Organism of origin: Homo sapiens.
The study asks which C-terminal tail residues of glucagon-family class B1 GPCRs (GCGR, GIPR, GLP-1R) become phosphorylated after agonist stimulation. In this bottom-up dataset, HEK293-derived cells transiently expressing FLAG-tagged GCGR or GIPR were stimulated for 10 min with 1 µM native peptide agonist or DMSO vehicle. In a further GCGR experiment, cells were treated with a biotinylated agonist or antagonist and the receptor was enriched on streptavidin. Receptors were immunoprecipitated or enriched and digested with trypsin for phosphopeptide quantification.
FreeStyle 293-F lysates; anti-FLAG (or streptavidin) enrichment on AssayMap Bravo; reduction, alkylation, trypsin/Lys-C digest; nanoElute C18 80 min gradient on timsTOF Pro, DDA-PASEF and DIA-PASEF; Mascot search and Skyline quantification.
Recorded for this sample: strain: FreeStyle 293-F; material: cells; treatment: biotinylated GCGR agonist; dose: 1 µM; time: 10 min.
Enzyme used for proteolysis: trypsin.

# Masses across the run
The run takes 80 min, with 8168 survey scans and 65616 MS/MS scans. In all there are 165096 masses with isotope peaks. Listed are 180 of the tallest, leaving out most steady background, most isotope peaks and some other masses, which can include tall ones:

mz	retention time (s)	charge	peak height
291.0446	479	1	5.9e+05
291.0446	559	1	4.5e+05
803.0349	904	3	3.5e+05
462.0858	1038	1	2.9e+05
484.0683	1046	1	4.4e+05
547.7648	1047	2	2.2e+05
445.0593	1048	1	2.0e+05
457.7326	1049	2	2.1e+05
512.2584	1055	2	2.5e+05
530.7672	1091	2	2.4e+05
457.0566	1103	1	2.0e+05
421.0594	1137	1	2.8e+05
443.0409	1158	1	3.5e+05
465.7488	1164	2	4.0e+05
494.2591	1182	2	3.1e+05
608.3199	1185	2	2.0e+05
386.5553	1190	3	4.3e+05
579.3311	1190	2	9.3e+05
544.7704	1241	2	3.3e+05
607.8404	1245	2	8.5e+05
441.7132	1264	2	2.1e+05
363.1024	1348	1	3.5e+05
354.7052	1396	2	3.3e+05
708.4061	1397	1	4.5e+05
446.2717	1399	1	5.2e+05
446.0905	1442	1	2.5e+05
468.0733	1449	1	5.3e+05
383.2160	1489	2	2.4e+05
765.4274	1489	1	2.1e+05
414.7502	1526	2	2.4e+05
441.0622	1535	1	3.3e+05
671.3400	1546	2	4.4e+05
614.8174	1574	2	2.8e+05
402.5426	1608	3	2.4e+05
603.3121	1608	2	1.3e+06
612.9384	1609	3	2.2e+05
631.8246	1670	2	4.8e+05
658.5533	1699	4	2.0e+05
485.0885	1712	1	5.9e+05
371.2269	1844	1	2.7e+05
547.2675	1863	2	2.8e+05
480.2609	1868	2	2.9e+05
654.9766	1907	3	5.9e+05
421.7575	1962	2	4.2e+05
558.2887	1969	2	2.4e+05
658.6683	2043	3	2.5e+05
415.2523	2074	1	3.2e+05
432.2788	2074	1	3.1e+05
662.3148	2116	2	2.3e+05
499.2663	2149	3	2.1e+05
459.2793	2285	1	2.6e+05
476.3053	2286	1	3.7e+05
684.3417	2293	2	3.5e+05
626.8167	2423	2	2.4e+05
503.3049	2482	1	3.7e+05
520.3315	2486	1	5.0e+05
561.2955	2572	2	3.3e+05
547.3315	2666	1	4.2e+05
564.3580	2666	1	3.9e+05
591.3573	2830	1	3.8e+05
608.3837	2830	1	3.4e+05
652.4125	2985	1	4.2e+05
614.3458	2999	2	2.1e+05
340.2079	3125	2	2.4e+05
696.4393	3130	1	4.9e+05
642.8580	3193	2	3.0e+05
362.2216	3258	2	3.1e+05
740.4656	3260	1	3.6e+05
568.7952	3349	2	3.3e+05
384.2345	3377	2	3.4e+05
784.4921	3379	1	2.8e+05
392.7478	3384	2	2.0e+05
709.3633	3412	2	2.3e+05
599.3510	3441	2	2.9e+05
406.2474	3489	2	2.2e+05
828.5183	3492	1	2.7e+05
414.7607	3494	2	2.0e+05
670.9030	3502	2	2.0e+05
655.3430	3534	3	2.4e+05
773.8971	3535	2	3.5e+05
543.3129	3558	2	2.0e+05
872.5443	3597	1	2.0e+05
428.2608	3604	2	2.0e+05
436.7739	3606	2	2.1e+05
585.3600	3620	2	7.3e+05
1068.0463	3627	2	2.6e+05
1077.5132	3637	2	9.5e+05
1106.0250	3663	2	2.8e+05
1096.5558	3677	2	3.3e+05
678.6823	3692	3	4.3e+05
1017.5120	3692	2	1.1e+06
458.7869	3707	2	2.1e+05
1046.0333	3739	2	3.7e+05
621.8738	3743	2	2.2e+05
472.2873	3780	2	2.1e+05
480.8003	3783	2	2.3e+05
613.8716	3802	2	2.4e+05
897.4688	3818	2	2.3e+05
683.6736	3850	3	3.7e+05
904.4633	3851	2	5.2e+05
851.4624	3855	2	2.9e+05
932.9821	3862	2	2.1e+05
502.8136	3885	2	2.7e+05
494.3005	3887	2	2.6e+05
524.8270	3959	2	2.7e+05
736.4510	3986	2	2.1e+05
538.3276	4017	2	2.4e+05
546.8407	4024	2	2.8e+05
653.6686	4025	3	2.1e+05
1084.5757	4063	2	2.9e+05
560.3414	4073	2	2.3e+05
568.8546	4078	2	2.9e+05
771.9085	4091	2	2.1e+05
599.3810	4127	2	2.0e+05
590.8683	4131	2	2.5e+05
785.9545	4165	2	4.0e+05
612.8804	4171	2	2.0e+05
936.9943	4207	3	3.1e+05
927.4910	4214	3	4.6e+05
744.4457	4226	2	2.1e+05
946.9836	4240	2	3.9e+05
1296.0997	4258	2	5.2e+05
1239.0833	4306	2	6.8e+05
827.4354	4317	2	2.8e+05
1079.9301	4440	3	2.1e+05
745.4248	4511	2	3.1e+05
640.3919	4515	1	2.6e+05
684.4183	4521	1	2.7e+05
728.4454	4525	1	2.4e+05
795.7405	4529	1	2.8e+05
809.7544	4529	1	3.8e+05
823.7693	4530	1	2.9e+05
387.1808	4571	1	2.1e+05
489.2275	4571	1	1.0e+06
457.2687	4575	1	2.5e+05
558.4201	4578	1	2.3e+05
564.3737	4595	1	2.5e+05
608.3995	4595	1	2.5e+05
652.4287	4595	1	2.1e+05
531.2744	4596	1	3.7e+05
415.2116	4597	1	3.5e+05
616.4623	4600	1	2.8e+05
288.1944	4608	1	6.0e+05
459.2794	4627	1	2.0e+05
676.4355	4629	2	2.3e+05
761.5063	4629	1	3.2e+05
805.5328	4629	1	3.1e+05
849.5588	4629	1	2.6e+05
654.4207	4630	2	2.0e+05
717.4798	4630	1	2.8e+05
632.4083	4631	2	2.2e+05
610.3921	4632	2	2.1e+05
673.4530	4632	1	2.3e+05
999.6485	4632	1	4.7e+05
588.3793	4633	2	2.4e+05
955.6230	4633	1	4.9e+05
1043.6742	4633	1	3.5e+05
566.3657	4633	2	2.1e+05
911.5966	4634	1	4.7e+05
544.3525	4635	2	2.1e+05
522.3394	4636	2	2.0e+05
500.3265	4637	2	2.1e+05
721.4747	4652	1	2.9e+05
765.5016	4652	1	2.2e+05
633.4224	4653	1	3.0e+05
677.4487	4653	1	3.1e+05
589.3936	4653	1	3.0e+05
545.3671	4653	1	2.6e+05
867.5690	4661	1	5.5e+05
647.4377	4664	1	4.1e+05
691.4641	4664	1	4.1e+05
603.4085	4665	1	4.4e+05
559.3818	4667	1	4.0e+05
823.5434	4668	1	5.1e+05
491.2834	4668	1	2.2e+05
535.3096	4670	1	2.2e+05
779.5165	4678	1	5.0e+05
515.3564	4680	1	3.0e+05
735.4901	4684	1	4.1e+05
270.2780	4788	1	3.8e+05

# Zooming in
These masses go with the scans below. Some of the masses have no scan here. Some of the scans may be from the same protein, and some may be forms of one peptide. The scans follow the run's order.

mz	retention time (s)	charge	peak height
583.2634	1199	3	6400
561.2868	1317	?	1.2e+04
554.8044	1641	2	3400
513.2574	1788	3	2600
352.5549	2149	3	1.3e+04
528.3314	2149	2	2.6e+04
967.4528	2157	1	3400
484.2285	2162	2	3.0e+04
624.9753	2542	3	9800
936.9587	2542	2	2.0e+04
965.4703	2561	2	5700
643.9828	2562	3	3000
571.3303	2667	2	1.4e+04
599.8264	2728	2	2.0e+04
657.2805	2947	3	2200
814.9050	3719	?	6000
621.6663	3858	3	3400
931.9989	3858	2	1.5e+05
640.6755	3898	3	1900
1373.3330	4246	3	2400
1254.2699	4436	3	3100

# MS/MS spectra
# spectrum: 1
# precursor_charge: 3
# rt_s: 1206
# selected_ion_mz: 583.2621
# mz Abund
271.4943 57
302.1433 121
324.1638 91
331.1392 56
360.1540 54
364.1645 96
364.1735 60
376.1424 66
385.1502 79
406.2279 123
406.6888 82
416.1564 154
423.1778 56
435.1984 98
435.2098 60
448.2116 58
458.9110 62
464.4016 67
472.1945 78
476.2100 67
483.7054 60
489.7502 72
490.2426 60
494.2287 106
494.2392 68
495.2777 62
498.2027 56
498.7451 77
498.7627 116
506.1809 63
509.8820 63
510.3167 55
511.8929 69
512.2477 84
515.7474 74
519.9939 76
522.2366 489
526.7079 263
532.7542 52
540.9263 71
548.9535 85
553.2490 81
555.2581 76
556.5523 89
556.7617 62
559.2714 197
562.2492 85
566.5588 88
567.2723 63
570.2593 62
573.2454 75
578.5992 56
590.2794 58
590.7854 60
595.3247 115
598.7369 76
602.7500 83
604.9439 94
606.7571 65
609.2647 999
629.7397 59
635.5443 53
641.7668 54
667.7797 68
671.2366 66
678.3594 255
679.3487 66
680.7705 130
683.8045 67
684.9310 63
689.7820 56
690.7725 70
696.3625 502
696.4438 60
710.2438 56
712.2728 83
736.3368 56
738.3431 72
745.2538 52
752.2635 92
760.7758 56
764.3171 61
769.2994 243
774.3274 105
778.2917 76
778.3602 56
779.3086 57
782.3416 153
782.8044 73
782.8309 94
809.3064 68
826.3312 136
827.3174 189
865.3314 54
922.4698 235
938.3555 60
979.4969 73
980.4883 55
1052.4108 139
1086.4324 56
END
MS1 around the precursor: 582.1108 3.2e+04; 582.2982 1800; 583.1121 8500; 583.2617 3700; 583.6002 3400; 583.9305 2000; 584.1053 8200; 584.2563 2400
Rank 1: no reliable match

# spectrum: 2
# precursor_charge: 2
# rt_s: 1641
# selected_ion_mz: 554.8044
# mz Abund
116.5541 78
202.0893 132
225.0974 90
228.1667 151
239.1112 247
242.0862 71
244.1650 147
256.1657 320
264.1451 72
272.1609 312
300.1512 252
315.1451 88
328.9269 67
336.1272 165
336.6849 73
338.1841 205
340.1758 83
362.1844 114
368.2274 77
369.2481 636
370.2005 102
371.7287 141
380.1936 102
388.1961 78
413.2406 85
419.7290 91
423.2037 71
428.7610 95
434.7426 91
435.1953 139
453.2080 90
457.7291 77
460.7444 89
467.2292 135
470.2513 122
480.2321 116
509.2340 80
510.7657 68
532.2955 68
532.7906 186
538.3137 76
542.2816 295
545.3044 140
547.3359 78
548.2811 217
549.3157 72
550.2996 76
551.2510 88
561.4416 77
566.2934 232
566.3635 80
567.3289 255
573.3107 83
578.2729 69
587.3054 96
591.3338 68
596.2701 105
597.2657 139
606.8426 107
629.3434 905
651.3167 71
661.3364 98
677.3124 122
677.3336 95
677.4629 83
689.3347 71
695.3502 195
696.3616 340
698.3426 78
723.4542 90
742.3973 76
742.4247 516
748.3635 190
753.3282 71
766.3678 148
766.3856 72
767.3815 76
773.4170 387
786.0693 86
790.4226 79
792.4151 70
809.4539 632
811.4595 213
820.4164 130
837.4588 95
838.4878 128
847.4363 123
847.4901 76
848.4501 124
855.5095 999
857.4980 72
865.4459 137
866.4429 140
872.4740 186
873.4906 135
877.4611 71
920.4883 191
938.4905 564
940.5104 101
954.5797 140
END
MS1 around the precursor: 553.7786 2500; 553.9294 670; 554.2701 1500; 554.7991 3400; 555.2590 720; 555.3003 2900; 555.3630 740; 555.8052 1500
Rank 1: [Carbamidomethyl]-LEIEHSVPK (prob. 0.80)
Source protein: Insulin-like growth factor 2 mRNA-binding protein 1 (IGF2BP1, Q9NZI8), if the peptide is right
Peak identities:
- y(7), 809.4539
- y(8), 938.4905
- y(6), 696.3616
- a(2), 272.1609
- b(4), 542.2816
- y(5), 567.3289
- b(2), 300.1512
- y(8)-H2O, 920.4883
- b(6)-H2O, 748.3635
- b(6), 766.3678
- y(2), 244.1650
- b(7) 13C, 866.4429
- b(7), 865.4459
- b(7)-H2O, 847.4363
- internal IEH-H2O, 362.1844
- internal IEH, 380.1936
- b(5)-H2O, 661.3364
- internal EHSV, 453.2080
- y(8)-H2O++, 460.7444
- b(3), 413.2406
- b(5)++, 340.1758
- internal EIEH, 509.2340
- y(5)-NH3, 550.2996
- y(5)-H2O, 549.3157
- y(7)-NH3, 792.4151

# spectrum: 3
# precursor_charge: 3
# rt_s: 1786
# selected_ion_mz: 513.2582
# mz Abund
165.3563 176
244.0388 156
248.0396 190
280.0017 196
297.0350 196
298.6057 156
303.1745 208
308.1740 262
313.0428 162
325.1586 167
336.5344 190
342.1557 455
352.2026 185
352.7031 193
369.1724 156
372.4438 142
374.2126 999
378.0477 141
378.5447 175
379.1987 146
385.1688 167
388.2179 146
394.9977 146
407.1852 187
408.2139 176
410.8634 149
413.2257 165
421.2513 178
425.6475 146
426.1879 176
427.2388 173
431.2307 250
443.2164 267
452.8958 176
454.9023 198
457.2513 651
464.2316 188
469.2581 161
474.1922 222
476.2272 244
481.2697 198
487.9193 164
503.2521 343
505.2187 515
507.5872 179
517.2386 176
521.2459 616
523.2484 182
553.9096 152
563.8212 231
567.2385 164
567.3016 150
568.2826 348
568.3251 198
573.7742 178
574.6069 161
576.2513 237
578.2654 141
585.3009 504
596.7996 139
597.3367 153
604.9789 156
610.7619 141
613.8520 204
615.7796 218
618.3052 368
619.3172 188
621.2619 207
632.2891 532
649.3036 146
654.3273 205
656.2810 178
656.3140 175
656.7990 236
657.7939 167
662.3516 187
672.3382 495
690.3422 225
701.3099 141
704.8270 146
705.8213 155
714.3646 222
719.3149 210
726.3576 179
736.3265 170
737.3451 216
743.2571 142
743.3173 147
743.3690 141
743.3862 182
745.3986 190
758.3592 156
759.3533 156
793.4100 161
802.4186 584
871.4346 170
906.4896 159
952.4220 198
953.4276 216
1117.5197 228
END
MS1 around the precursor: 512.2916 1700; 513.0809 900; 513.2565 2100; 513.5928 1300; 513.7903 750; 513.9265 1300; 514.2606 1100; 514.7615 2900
Rank 1: IIGHFYASQM[Oxidation]AQR (prob. 0.99)
Source protein: Insulin-like growth factor 2 mRNA-binding protein 1 (IGF2BP1, Q9NZI8)
Peak identities:
- y(3), 374.2126
- y(4)-CH4SO, 457.2513
- y(4), 521.2459
- b(7), 802.4186
- y(5)-NH3, 632.2891
- internal GHFY, 505.2187
- y(6)-CH4SO, 672.3382
- internal GHF, 342.1557
- b(11)++, 618.3052
- y(9), 1117.5197
- y(8)-H2O 13C, 953.4276
- y(6)-NH3, 719.3149
- y(2), 303.1745
- b(5), 568.3251
- y(8)-H2O, 952.4220
- prec-NH3+++, 507.5872
- b(4), 421.2513
- b(10)-H2O++, 573.7742
- y(11)++, 656.2810
- y(6), 736.3265
- b(8)-H2O, 871.4346
- y(5)++, 325.1586
- y(5), 649.3036
- y(7)-CH4SO, 743.3690

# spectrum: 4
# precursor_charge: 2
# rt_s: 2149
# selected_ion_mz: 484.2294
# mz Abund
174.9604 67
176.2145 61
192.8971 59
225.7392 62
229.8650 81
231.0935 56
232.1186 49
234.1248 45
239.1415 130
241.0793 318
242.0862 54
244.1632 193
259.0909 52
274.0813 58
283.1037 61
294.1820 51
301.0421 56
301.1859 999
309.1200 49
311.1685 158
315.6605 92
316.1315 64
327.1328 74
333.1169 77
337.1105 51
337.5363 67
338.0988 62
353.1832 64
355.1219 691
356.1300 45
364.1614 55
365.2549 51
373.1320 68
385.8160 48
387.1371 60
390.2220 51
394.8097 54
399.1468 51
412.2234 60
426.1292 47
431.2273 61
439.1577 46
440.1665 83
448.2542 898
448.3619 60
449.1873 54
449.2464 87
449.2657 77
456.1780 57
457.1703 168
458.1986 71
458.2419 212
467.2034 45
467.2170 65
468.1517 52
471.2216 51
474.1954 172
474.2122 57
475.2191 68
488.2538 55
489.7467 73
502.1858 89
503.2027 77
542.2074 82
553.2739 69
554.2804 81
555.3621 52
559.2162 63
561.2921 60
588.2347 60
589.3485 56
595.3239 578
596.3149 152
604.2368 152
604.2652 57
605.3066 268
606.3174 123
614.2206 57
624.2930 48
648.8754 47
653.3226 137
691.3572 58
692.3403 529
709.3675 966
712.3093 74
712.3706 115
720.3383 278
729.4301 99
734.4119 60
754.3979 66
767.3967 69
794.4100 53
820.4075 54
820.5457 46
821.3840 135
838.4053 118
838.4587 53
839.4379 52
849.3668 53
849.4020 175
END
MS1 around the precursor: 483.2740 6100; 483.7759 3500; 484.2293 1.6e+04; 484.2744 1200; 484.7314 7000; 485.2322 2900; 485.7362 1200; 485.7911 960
Rank 1: EENFFGPK (prob. 0.99)
Source protein: Insulin-like growth factor 2 mRNA-binding protein 1 (IGF2BP1, Q9NZI8)
Peak identities:
- y(3), 301.1859
- y(6), 709.3675
- y(4), 448.2542
- b(3)-H2O, 355.1219
- y(5), 595.3239
- y(6)-NH3, 692.3403
- b(2)-H2O, 241.0793
- y(2), 244.1632
- y(7)-NH3, 821.3840
- y(7), 838.4053
- b(4)-H2O, 502.1858
- b(3), 373.1320
- prec-H2O++, 475.2191
- y(4)-NH3, 431.2273
- a(2), 231.0935
- y(7)-H2O, 820.4075
- b(2), 259.0909

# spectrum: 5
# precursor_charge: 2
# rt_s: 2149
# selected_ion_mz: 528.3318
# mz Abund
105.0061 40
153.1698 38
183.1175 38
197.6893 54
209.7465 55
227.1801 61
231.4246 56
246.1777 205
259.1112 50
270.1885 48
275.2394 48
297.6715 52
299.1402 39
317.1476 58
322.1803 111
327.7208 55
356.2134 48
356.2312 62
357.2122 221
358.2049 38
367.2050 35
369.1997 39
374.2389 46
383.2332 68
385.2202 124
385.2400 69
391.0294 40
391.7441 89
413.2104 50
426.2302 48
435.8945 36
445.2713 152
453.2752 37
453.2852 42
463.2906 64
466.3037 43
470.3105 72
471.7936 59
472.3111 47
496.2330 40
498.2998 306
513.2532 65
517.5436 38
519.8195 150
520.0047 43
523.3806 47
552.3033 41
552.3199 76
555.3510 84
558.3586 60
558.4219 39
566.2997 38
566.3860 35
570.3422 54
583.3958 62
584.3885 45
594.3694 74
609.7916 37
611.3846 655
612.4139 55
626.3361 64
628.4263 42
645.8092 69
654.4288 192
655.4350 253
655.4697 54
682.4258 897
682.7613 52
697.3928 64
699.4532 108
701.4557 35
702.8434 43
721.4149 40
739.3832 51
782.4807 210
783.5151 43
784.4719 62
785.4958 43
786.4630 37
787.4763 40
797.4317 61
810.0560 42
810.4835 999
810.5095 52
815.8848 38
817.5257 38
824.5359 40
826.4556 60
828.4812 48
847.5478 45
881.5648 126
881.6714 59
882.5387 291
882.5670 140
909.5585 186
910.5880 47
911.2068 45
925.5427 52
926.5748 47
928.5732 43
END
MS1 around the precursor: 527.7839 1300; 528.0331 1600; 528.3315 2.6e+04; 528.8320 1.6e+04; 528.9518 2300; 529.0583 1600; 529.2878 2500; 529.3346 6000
Rank 1: IRDILAQVK (prob. 0.99)
Source protein: Insulin-like growth factor 2 mRNA-binding protein 1 (IGF2BP1, Q9NZI8) (or a close relative)
Peak identities:
- b(7), 810.4835
- b(6), 682.4258
- b(5), 611.3846
- b(4), 498.2998
- y(3)-NH3, 357.2122
- a(7), 782.4807
- y(2), 246.1777
- y(6)-NH3, 654.4288
- b(8), 909.5585
- y(4), 445.2713
- prec-NH3++, 519.8195
- b(3), 385.2202
- b(5)-NH3, 594.3694
- y(5), 558.3586
- y(8)++, 471.7936
- y(8)-NH3, 925.5427
- b(2), 270.1885
- y(3), 374.2389
- y(7), 786.4630
- b(3)-H2O, 367.2050

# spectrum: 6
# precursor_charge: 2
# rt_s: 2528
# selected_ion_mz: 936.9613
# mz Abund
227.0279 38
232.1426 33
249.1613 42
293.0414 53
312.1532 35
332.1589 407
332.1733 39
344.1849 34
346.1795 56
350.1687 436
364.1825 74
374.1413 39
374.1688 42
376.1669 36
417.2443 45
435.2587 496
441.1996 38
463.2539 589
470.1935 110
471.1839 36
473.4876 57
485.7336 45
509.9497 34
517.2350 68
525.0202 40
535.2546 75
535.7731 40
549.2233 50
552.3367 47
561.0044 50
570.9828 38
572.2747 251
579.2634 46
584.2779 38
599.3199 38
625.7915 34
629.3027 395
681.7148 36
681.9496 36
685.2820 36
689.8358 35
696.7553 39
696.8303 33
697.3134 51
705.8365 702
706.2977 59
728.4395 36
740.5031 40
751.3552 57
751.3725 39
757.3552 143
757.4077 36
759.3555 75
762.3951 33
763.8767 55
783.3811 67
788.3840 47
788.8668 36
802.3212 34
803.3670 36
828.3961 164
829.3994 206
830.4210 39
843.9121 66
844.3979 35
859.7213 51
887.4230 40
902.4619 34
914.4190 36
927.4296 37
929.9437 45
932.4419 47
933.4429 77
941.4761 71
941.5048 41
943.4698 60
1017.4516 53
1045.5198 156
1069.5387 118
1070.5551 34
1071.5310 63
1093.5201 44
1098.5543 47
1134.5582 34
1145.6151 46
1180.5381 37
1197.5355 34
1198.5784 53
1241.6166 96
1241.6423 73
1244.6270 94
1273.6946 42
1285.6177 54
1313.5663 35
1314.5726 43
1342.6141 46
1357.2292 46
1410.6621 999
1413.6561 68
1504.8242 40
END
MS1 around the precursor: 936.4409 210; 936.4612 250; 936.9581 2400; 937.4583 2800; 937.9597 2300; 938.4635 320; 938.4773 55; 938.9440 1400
Rank 1: VSYIPDEQIAQGPENGR (prob. 0.99)
Source protein: Insulin-like growth factor 2 mRNA-binding protein 1 (IGF2BP1, Q9NZI8)
Peak identities:
- y(13), 1410.6621
- y(13)++, 705.8365
- b(4), 463.2539
- a(4), 435.2587
- b(3), 350.1687
- b(3)-H2O, 332.1589
- y(6), 629.3027
- y(5), 572.2747
- y(8), 828.3961
- b(9), 1045.5198
- y(7), 757.3552
- y(10), 1069.5387
- b(11), 1244.6270
- y(9), 941.4761
- y(15)++, 843.9121
- y(3), 346.1795
- y(11), 1198.5784
- y(13)-NH3++, 697.3134
- b(8), 932.4419
- b(10)-H2O, 1098.5543
- y(16)++, 887.4230
- b(8)-H2O, 914.4190
- y(2), 232.1426
- y(13)-H2O++, 696.8303

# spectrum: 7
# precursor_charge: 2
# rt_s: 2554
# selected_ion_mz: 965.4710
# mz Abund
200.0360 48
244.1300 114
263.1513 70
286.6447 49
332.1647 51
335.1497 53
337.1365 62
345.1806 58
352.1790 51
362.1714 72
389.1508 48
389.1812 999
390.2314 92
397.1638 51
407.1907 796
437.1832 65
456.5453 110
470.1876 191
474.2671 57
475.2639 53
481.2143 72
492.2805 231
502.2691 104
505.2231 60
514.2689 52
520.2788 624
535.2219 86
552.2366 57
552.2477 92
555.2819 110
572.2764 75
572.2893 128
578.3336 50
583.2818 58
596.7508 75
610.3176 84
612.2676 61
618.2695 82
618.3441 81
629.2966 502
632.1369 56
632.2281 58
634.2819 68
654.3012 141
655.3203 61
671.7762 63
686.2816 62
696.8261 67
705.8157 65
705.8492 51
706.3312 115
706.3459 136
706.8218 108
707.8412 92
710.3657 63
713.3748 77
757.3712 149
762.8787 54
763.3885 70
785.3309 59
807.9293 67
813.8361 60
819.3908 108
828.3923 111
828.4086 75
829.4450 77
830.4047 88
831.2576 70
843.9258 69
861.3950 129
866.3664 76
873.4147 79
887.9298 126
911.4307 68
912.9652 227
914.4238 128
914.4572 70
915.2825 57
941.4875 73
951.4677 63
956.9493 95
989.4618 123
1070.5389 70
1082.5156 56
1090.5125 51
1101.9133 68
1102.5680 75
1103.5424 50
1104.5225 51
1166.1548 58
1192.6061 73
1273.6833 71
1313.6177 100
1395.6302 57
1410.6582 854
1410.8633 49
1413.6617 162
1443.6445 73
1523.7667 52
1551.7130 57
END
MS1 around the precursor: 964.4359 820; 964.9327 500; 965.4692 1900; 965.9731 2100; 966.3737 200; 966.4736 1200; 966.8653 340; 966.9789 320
Compared with scan 6, the neutral mass is about 57.02 Da heavier. Shared peaks include that scan's y(5), y(6), y(7), y(8), y(9) and y(13). Shifted by that mass: that scan's b(3) to 407.1907, b(4) to 520.2788, b(8) to 989.4618.
Rank 1: [Carbamidomethyl]-VSYIPDEQIAQGPENGR (prob. 0.75)
Source protein: Insulin-like growth factor 2 mRNA-binding protein 1 (IGF2BP1, Q9NZI8), if the peptide is right
Peak identities:
- b(3)-H2O, 389.1812
- y(13), 1410.6582
- b(3), 407.1907
- b(4), 520.2788
- y(6), 629.2966
- a(4), 492.2805
- internal PDEQ, 470.1876
- y(7), 757.3712
- b(7), 861.3950
- b(8), 989.4618
- b(2), 244.1300
- y(8), 828.3923
- b(4)-H2O, 502.2691
- y(12), 1313.6177
- prec-NH3++, 956.9493
- y(5), 572.2764
- y(9), 941.4875
- y(13)-H2O++, 696.8261
- y(6)-NH3, 612.2676
- y(14), 1523.7667

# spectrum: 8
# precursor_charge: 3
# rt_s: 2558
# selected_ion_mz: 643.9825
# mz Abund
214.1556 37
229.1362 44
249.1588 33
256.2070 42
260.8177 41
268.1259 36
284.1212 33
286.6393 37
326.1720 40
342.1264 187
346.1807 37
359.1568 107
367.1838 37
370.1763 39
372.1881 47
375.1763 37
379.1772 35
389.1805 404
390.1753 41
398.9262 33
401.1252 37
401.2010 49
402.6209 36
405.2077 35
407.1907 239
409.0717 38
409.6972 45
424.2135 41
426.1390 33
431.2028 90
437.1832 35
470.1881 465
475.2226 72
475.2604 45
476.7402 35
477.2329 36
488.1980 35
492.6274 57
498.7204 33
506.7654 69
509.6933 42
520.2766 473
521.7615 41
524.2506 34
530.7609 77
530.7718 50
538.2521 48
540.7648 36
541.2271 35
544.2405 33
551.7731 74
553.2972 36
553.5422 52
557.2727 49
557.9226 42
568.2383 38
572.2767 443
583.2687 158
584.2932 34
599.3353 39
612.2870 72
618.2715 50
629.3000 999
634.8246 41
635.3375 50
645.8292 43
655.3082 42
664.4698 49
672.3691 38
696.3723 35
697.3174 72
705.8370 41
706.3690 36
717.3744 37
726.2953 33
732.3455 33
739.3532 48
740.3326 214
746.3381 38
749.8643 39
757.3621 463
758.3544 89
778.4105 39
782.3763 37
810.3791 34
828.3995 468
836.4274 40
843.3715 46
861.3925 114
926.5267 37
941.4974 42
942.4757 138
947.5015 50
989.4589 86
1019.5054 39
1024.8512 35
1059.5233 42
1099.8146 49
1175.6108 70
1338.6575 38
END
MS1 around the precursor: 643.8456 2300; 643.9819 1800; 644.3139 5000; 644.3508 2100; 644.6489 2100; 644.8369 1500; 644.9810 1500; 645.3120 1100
Against scan 6, this peptide measures about 57.02 Da heavier. Shared peaks include that scan's y(3), y(5), y(6), y(7), y(8), y(9) and y(13)++. Shifted by that mass: scan 6's b(3) to 407.1907, b(4) to 520.2766, b(8) to 989.4589.
Rank 1: [Carbamidomethyl]-VSYIPDEQIAQGPENGR (prob. 0.75)
Source protein: Insulin-like growth factor 2 mRNA-binding protein 1 (IGF2BP1, Q9NZI8), if the peptide is right
Peak identities:
- y(6), 629.3000
- b(4), 520.2766
- y(8), 828.3995
- internal PDEQ, 470.1881
- y(7), 757.3621
- y(5), 572.2767
- b(3)-H2O, 389.1805
- b(3), 407.1907
- y(7)-NH3, 740.3326
- internal PDE, 342.1264
- internal PDEQI, 583.2687
- b(7), 861.3925
- b(8), 989.4589
- y(4), 475.2226
- y(13)-NH3++, 697.3174
- y(7)-H2O, 739.3532
- b(7)-H2O, 843.3715
- y(9), 941.4974
- y(13)++, 705.8370
- internal IPD, 326.1720
- y(7)-H2O++, 370.1763
- y(5)++, 286.6393
- y(3), 346.1807
- y(7)++, 379.1772
- y(8)-H2O, 810.3791
- internal GPE, 284.1212
- b(6), 732.3455

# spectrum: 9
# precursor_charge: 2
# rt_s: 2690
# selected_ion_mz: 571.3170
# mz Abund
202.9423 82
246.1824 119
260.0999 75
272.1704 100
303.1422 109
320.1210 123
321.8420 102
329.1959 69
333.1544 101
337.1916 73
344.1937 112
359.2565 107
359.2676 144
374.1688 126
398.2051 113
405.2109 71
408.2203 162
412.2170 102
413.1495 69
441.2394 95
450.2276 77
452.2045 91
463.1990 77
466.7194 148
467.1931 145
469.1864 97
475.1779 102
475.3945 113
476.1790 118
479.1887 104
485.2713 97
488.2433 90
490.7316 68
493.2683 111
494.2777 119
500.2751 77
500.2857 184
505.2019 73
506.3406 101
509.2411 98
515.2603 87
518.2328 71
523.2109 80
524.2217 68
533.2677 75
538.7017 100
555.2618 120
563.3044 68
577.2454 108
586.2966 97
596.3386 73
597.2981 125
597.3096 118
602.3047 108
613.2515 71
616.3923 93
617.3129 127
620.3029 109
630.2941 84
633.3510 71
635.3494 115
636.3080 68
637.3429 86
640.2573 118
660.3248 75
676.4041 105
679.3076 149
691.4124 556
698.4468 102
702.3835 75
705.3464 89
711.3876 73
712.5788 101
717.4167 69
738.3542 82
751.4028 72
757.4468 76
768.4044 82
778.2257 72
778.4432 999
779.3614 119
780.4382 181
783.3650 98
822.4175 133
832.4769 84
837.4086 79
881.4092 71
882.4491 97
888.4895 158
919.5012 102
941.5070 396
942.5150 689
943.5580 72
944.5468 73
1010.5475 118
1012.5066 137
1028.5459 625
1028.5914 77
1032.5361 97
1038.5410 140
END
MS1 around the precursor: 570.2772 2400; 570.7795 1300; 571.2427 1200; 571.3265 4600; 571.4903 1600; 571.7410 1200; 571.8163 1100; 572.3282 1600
Rank 1: ISYSGQFLVK (prob. 0.99)
Source protein: Insulin-like growth factor 2 mRNA-binding protein 1 (IGF2BP1, Q9NZI8)
Peak identities:
- y(7), 778.4432
- y(9), 1028.5459
- y(6), 691.4124
- y(8), 941.5070
- y(3), 359.2676
- y(2), 246.1824
- y(9)-H2O, 1010.5475
- internal GQF, 333.1544
- y(4), 506.3406
- b(7), 783.3650
- b(6), 636.3080

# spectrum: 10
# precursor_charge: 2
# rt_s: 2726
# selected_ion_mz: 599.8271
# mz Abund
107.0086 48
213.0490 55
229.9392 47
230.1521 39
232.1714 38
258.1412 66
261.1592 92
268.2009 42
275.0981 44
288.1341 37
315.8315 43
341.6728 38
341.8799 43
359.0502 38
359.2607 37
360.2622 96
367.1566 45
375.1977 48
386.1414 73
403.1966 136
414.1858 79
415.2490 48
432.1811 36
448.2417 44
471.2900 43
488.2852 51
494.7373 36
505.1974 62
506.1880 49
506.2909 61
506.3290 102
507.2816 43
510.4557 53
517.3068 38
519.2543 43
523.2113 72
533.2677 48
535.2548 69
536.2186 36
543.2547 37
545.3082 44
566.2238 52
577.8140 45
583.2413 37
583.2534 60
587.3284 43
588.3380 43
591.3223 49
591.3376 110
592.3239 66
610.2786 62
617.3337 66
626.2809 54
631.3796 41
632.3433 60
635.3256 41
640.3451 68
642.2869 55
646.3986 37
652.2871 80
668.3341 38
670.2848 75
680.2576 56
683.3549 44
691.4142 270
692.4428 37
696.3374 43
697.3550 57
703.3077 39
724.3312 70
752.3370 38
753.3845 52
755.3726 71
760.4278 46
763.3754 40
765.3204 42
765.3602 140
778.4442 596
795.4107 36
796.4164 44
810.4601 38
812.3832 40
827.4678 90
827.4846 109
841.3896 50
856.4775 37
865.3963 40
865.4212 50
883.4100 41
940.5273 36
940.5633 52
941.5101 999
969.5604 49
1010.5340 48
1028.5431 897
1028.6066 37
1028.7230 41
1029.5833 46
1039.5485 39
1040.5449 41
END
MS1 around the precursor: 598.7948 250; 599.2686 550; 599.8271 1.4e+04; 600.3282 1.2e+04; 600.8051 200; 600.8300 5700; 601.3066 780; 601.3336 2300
Against scan 9, the neutral mass is about 57.02 Da heavier. Shared peaks include that scan's y(3), y(4), y(6), y(7), y(8) and y(9).
Rank 1: [Carbamidomethyl]-ISYSGQFLVK (prob. 0.80)
Source protein: Insulin-like growth factor 2 mRNA-binding protein 1 (IGF2BP1, Q9NZI8), if the peptide is right
Peak identities:
- y(8), 941.5101
- y(9), 1028.5431
- y(7), 778.4442
- y(6), 691.4142
- b(3)-H2O, 403.1966
- y(4), 506.3290
- internal FL, 261.1592
- b(2), 258.1412
- internal QFLV, 488.2852
- prec-NH3++, 591.3223
- y(9)-H2O, 1010.5340
- y(7)-H2O, 760.4278
- a(2), 230.1521
- y(3), 359.2607

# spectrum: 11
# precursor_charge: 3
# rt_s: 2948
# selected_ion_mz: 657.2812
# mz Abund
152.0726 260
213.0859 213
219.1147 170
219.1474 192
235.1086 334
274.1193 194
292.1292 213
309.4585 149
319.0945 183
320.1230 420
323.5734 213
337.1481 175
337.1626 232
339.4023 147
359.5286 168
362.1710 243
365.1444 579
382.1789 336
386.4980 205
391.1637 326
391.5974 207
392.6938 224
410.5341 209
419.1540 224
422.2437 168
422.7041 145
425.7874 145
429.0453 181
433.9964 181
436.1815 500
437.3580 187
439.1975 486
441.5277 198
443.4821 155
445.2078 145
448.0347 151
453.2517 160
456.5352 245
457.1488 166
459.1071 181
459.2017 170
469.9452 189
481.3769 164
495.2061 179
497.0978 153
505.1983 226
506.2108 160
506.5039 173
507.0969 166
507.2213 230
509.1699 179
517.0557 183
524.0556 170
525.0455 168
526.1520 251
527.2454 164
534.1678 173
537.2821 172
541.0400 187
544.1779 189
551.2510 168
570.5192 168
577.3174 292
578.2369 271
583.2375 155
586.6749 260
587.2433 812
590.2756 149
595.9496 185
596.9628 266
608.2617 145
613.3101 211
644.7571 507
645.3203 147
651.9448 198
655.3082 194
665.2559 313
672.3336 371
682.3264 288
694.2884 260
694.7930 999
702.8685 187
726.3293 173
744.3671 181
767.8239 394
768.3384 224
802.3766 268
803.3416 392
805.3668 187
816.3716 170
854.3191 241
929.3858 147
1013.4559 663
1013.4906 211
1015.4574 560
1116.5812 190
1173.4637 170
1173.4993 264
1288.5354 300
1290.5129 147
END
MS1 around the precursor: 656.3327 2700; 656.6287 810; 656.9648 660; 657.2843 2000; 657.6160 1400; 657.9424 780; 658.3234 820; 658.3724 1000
Rank 1: [Carbamidomethyl]-SGYAFVDC[Carbamidomethyl]PDEHWAMK (prob. 0.40)
Source protein: Insulin-like growth factor 2 mRNA-binding protein 1 (IGF2BP1, Q9NZI8), if the peptide is right
Peak identities:
- y(9)++, 587.2433
- y(8), 1013.4559
- b(3), 365.1444
- y(10)++, 644.7571
- b(4), 436.1815
- internal GYAF, 439.1975
- y(12)++, 767.8239
- y(13)++, 803.3416
- y(5), 672.3336
- b(6), 682.3264
- y(9)-H2O++, 578.2369
- y(11)++, 694.2884
- internal FVD, 362.1710
- y(8)++, 507.2213
- internal GYA, 292.1292
- y(5)-NH3, 655.3082
- a(3), 337.1481

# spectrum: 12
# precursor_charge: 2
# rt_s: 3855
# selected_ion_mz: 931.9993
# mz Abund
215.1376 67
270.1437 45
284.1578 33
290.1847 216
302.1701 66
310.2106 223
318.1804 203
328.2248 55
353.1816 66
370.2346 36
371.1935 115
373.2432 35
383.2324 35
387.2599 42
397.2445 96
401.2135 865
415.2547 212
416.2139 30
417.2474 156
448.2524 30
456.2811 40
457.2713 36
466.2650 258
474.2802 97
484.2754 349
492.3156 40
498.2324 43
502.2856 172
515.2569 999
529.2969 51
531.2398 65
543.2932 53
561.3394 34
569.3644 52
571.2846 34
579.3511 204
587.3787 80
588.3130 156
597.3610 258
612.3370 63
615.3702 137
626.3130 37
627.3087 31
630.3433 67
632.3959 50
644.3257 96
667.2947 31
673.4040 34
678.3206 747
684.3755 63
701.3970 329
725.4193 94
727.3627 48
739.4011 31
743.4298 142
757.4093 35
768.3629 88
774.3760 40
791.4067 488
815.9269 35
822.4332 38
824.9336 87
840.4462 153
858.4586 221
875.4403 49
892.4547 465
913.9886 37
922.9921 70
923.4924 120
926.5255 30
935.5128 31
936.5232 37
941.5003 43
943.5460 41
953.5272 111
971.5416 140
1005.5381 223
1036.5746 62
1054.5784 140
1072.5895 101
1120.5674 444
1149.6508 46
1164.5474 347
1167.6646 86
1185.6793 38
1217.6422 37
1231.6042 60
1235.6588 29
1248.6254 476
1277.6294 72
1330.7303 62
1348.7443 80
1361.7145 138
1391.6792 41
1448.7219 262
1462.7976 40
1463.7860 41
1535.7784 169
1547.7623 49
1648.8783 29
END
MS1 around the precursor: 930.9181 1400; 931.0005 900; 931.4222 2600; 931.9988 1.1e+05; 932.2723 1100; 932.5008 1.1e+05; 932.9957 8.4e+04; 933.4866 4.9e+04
Rank 1: ITISSLQDLTLYNPER (prob. 0.99)
Source protein: Insulin-like growth factor 2 mRNA-binding protein 1 (IGF2BP1, Q9NZI8)
Peak identities:
- y(4), 515.2569
- y(3), 401.2135
- y(5), 678.3206
- y(6), 791.4067
- y(10), 1248.6254
- y(7), 892.4547
- y(9), 1120.5674
- b(5)-H2O, 484.2754
- y(12), 1448.7219
- b(6)-H2O, 597.3610
- b(3)-H2O, 310.2106
- y(8), 1005.5381
- b(8), 858.4586
- b(4), 415.2547
- b(5), 502.2856
- y(13), 1535.7784
- b(8)-H2O, 840.4462
- b(7), 743.4298
- b(10)-H2O, 1054.5784
- b(9), 971.5416
- y(11), 1361.7145
- b(6), 615.3702
- prec-NH3++, 923.4924
- b(9)-H2O, 953.5272
- b(10), 1072.5895
- b(4)-H2O, 397.2445
- b(7)-H2O, 725.4193
- y(14)++, 824.9336
- b(11)-H2O, 1167.6646
- a(6), 587.3787
- b(12), 1348.7443
- prec-H2O++, 922.9921
- b(2), 215.1376
- internal TIS, 302.1701
- b(12)-H2O, 1330.7303
- y(10)-NH3, 1231.6042
- b(3), 328.2248
- y(15)++, 875.4403
- y(4)-NH3, 498.2324
- a(4), 387.2599
- a(9), 943.5460
- y(6)-NH3, 774.3760
- b(13), 1462.7976
- b(11), 1185.6793
- y(14)-H2O++, 815.9269
- internal SSLQ, 416.2139
- y(14), 1648.8783

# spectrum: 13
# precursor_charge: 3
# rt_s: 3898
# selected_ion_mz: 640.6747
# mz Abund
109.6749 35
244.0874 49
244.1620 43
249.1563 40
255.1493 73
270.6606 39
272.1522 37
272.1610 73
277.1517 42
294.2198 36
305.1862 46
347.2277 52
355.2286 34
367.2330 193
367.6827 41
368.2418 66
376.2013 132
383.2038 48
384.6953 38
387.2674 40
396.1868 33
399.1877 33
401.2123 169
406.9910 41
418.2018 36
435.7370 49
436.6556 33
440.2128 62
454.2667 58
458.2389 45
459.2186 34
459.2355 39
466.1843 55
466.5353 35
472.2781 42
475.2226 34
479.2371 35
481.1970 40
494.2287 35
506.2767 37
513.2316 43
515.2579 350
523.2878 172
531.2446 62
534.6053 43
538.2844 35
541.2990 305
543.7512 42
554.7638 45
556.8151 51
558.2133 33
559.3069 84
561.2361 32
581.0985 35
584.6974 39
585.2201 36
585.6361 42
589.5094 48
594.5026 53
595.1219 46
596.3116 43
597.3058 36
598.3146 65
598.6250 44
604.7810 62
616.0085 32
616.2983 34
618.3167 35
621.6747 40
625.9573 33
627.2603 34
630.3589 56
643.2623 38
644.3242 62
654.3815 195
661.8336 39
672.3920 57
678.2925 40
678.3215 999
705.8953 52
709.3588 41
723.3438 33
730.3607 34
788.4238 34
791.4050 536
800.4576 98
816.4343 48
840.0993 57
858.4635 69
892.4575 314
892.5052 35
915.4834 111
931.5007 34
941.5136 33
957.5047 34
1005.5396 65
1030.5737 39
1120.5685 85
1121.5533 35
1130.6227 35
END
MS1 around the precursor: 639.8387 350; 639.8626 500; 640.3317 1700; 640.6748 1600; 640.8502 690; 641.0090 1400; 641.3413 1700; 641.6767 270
Compared with scan 12, this peptide measures about 57.02 Da heavier. Recurring here: scan 12's y(3), y(4), y(5), y(6), y(7), y(8) and y(9). Moved by the same mass: scan 12's b(2) to 272.1610, b(4) to 472.2781, b(5) to 559.3069, b(6) to 672.3920, b(7) to 800.4576.
Rank 1: [Carbamidomethyl]-ITISSLQDLTLYNPER (prob. 0.70)
Source protein: Insulin-like growth factor 2 mRNA-binding protein 1 (IGF2BP1, Q9NZI8), if the peptide is right
Peak identities:
- y(5), 678.3215
- y(6), 791.4050
- y(4), 515.2579
- y(7), 892.4575
- b(5)-H2O, 541.2990
- b(6)-H2O, 654.3815
- b(3)-H2O, 367.2330
- y(3), 401.2123
- b(8), 915.4834
- b(7), 800.4576
- y(9), 1120.5685
- b(5), 559.3069
- b(2), 272.1610
- y(8), 1005.5396
- b(4)-H2O, 454.2667
- b(6), 672.3920
- y(3)-H2O, 383.2038
- a(2), 244.1620
- b(4), 472.2781
- y(10)-NH3++, 616.2983

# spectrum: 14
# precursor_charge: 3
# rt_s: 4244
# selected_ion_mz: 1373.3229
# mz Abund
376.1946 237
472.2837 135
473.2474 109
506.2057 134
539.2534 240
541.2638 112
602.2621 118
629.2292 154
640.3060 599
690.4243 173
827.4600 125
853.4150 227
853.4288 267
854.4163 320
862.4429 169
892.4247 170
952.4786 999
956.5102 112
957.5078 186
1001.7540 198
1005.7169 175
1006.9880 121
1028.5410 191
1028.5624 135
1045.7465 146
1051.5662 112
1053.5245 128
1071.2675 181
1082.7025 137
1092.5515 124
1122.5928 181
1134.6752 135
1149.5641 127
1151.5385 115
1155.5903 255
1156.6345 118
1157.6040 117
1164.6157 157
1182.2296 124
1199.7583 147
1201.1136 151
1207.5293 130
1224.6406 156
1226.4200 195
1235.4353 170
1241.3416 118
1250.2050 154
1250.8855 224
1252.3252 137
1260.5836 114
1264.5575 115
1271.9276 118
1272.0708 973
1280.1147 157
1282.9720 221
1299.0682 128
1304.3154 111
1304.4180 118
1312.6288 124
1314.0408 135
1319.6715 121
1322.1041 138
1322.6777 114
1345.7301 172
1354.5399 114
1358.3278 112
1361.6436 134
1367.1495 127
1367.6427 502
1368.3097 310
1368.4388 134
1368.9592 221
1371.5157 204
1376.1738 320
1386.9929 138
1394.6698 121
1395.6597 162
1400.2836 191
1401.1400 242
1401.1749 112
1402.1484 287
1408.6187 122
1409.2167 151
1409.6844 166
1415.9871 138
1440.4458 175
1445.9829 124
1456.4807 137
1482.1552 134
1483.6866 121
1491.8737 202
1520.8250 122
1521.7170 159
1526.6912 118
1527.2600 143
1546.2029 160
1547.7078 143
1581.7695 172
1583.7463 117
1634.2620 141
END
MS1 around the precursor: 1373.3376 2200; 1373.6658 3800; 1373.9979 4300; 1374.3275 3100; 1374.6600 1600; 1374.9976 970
Rank 1: WEVLDSLLAQYGTVENC[Carbamidomethyl]EQVNTESETAVVNVTYSNR (prob. 0.90)
Source protein: Insulin-like growth factor 2 mRNA-binding protein 1 (IGF2BP1, Q9NZI8)
Peak identities:
- y(8), 952.4786
- y(22)++, 1272.0708
- y(5), 640.3060
- prec-NH3+++, 1367.6427
- b(10), 1155.5903
- y(4), 539.2534
- y(3), 376.1946
- y(7), 853.4150
- y(10), 1122.5928
- y(16)++, 892.4247
- y(27)++, 1546.2029
- y(26)++, 1482.1552
- y(21)++, 1207.5293
- b(8), 956.5102
- y(9), 1051.5662

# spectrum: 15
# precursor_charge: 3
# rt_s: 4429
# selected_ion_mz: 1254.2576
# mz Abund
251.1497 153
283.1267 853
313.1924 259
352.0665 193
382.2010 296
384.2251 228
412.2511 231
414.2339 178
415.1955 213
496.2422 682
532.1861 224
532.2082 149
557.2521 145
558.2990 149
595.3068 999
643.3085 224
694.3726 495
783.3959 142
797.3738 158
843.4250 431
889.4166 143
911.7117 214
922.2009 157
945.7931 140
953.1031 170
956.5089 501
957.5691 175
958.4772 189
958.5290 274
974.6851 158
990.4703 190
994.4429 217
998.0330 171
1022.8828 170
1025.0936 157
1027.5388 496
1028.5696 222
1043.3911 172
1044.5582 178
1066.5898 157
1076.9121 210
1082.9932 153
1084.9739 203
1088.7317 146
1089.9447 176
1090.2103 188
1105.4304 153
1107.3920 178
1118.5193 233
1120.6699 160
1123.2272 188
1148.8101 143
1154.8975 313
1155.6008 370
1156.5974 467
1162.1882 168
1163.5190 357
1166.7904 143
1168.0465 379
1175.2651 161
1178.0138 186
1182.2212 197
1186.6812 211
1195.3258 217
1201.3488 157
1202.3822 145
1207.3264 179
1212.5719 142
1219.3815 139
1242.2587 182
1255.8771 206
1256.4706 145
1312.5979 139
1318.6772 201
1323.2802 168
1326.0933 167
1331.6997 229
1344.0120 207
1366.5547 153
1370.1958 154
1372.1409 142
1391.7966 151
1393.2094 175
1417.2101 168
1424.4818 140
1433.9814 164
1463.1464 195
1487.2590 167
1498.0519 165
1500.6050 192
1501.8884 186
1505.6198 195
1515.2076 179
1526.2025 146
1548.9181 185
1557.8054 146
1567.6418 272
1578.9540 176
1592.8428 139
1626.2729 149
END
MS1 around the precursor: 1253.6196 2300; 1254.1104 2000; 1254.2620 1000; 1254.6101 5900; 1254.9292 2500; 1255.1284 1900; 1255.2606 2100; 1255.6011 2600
Compared with scan 14, the neutral mass is about 357.20 Da lighter. The peaks in common include that scan's b(8) and b(10). Shifted by that mass: scan 14's y(9) to 694.3726 (y(6) here).
Rank 1: WEVLDSLLAQYGTVENC[Carbamidomethyl]EQVNTESETAVVNVTY (prob. 0.90)
Source protein: Insulin-like growth factor 2 mRNA-binding protein 1 (IGF2BP1, Q9NZI8)
Peak identities:
- y(5), 595.3068
- y(2), 283.1267
- y(4), 496.2422
- b(8), 956.5089
- b(9), 1027.5388
- y(6), 694.3726
- b(10) 13C, 1156.5974
- b(7), 843.4250
- b(10), 1155.6008
- y(3), 382.2010
- internal AVVN, 384.2251
- b(5), 643.3085
- b(3), 415.1955
- b(11), 1318.6772
- internal VNVT, 414.2339
- b(14)-H2O, 1557.8054

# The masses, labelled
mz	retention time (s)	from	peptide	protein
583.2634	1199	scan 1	unknown	-
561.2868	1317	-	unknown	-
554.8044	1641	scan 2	[Carbamidomethyl]-LEIEHSVPK (uncertain)	IGF2BP1, if the peptide is right
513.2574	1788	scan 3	IIGHFYASQM[Oxidation]AQR	IGF2BP1
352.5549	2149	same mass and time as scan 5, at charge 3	IRDILAQVK	IGF2BP1 (or a close relative)
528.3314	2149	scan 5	IRDILAQVK	IGF2BP1 (or a close relative)
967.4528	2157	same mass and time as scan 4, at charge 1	EENFFGPK	IGF2BP1
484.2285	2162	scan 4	EENFFGPK	IGF2BP1
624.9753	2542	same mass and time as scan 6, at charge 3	VSYIPDEQIAQGPENGR	IGF2BP1
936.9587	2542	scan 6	VSYIPDEQIAQGPENGR	IGF2BP1
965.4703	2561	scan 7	[Carbamidomethyl]-VSYIPDEQIAQGPENGR (uncertain)	IGF2BP1, if the peptide is right
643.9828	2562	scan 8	[Carbamidomethyl]-VSYIPDEQIAQGPENGR (uncertain)	IGF2BP1, if the peptide is right
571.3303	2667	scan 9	ISYSGQFLVK	IGF2BP1
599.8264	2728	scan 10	[Carbamidomethyl]-ISYSGQFLVK (uncertain)	IGF2BP1, if the peptide is right
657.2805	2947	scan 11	[Carbamidomethyl]-SGYAFVDC[Carbamidomethyl]PDEHWAMK (only a guess)	IGF2BP1, if the peptide is right
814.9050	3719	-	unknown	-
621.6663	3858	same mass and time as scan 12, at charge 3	ITISSLQDLTLYNPER	IGF2BP1
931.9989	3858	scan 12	ITISSLQDLTLYNPER	IGF2BP1
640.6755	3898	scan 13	[Carbamidomethyl]-ITISSLQDLTLYNPER (uncertain)	IGF2BP1, if the peptide is right
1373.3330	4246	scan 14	WEVLDSLLAQYGTVENC[Carbamidomethyl]EQVNTESETAVVNVTYSNR	IGF2BP1
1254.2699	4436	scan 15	WEVLDSLLAQYGTVENC[Carbamidomethyl]EQVNTESETAVVNVTY	IGF2BP1

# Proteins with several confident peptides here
- Scans 3, 4, 5, 6, 9, 12, 14 and 15: 8 peptides of Insulin-like growth factor 2 mRNA-binding protein 1 (IGF2BP1, Q9NZI8). These scans cover residues 27-36, 94-129, 151-167, 310-325, 476-483, 539-551 and 553-561 of its 577 residues. 1 of the peptides could also come from a close relative. Scans 2, 7, 8, 10, 11 and 13 may belong here too.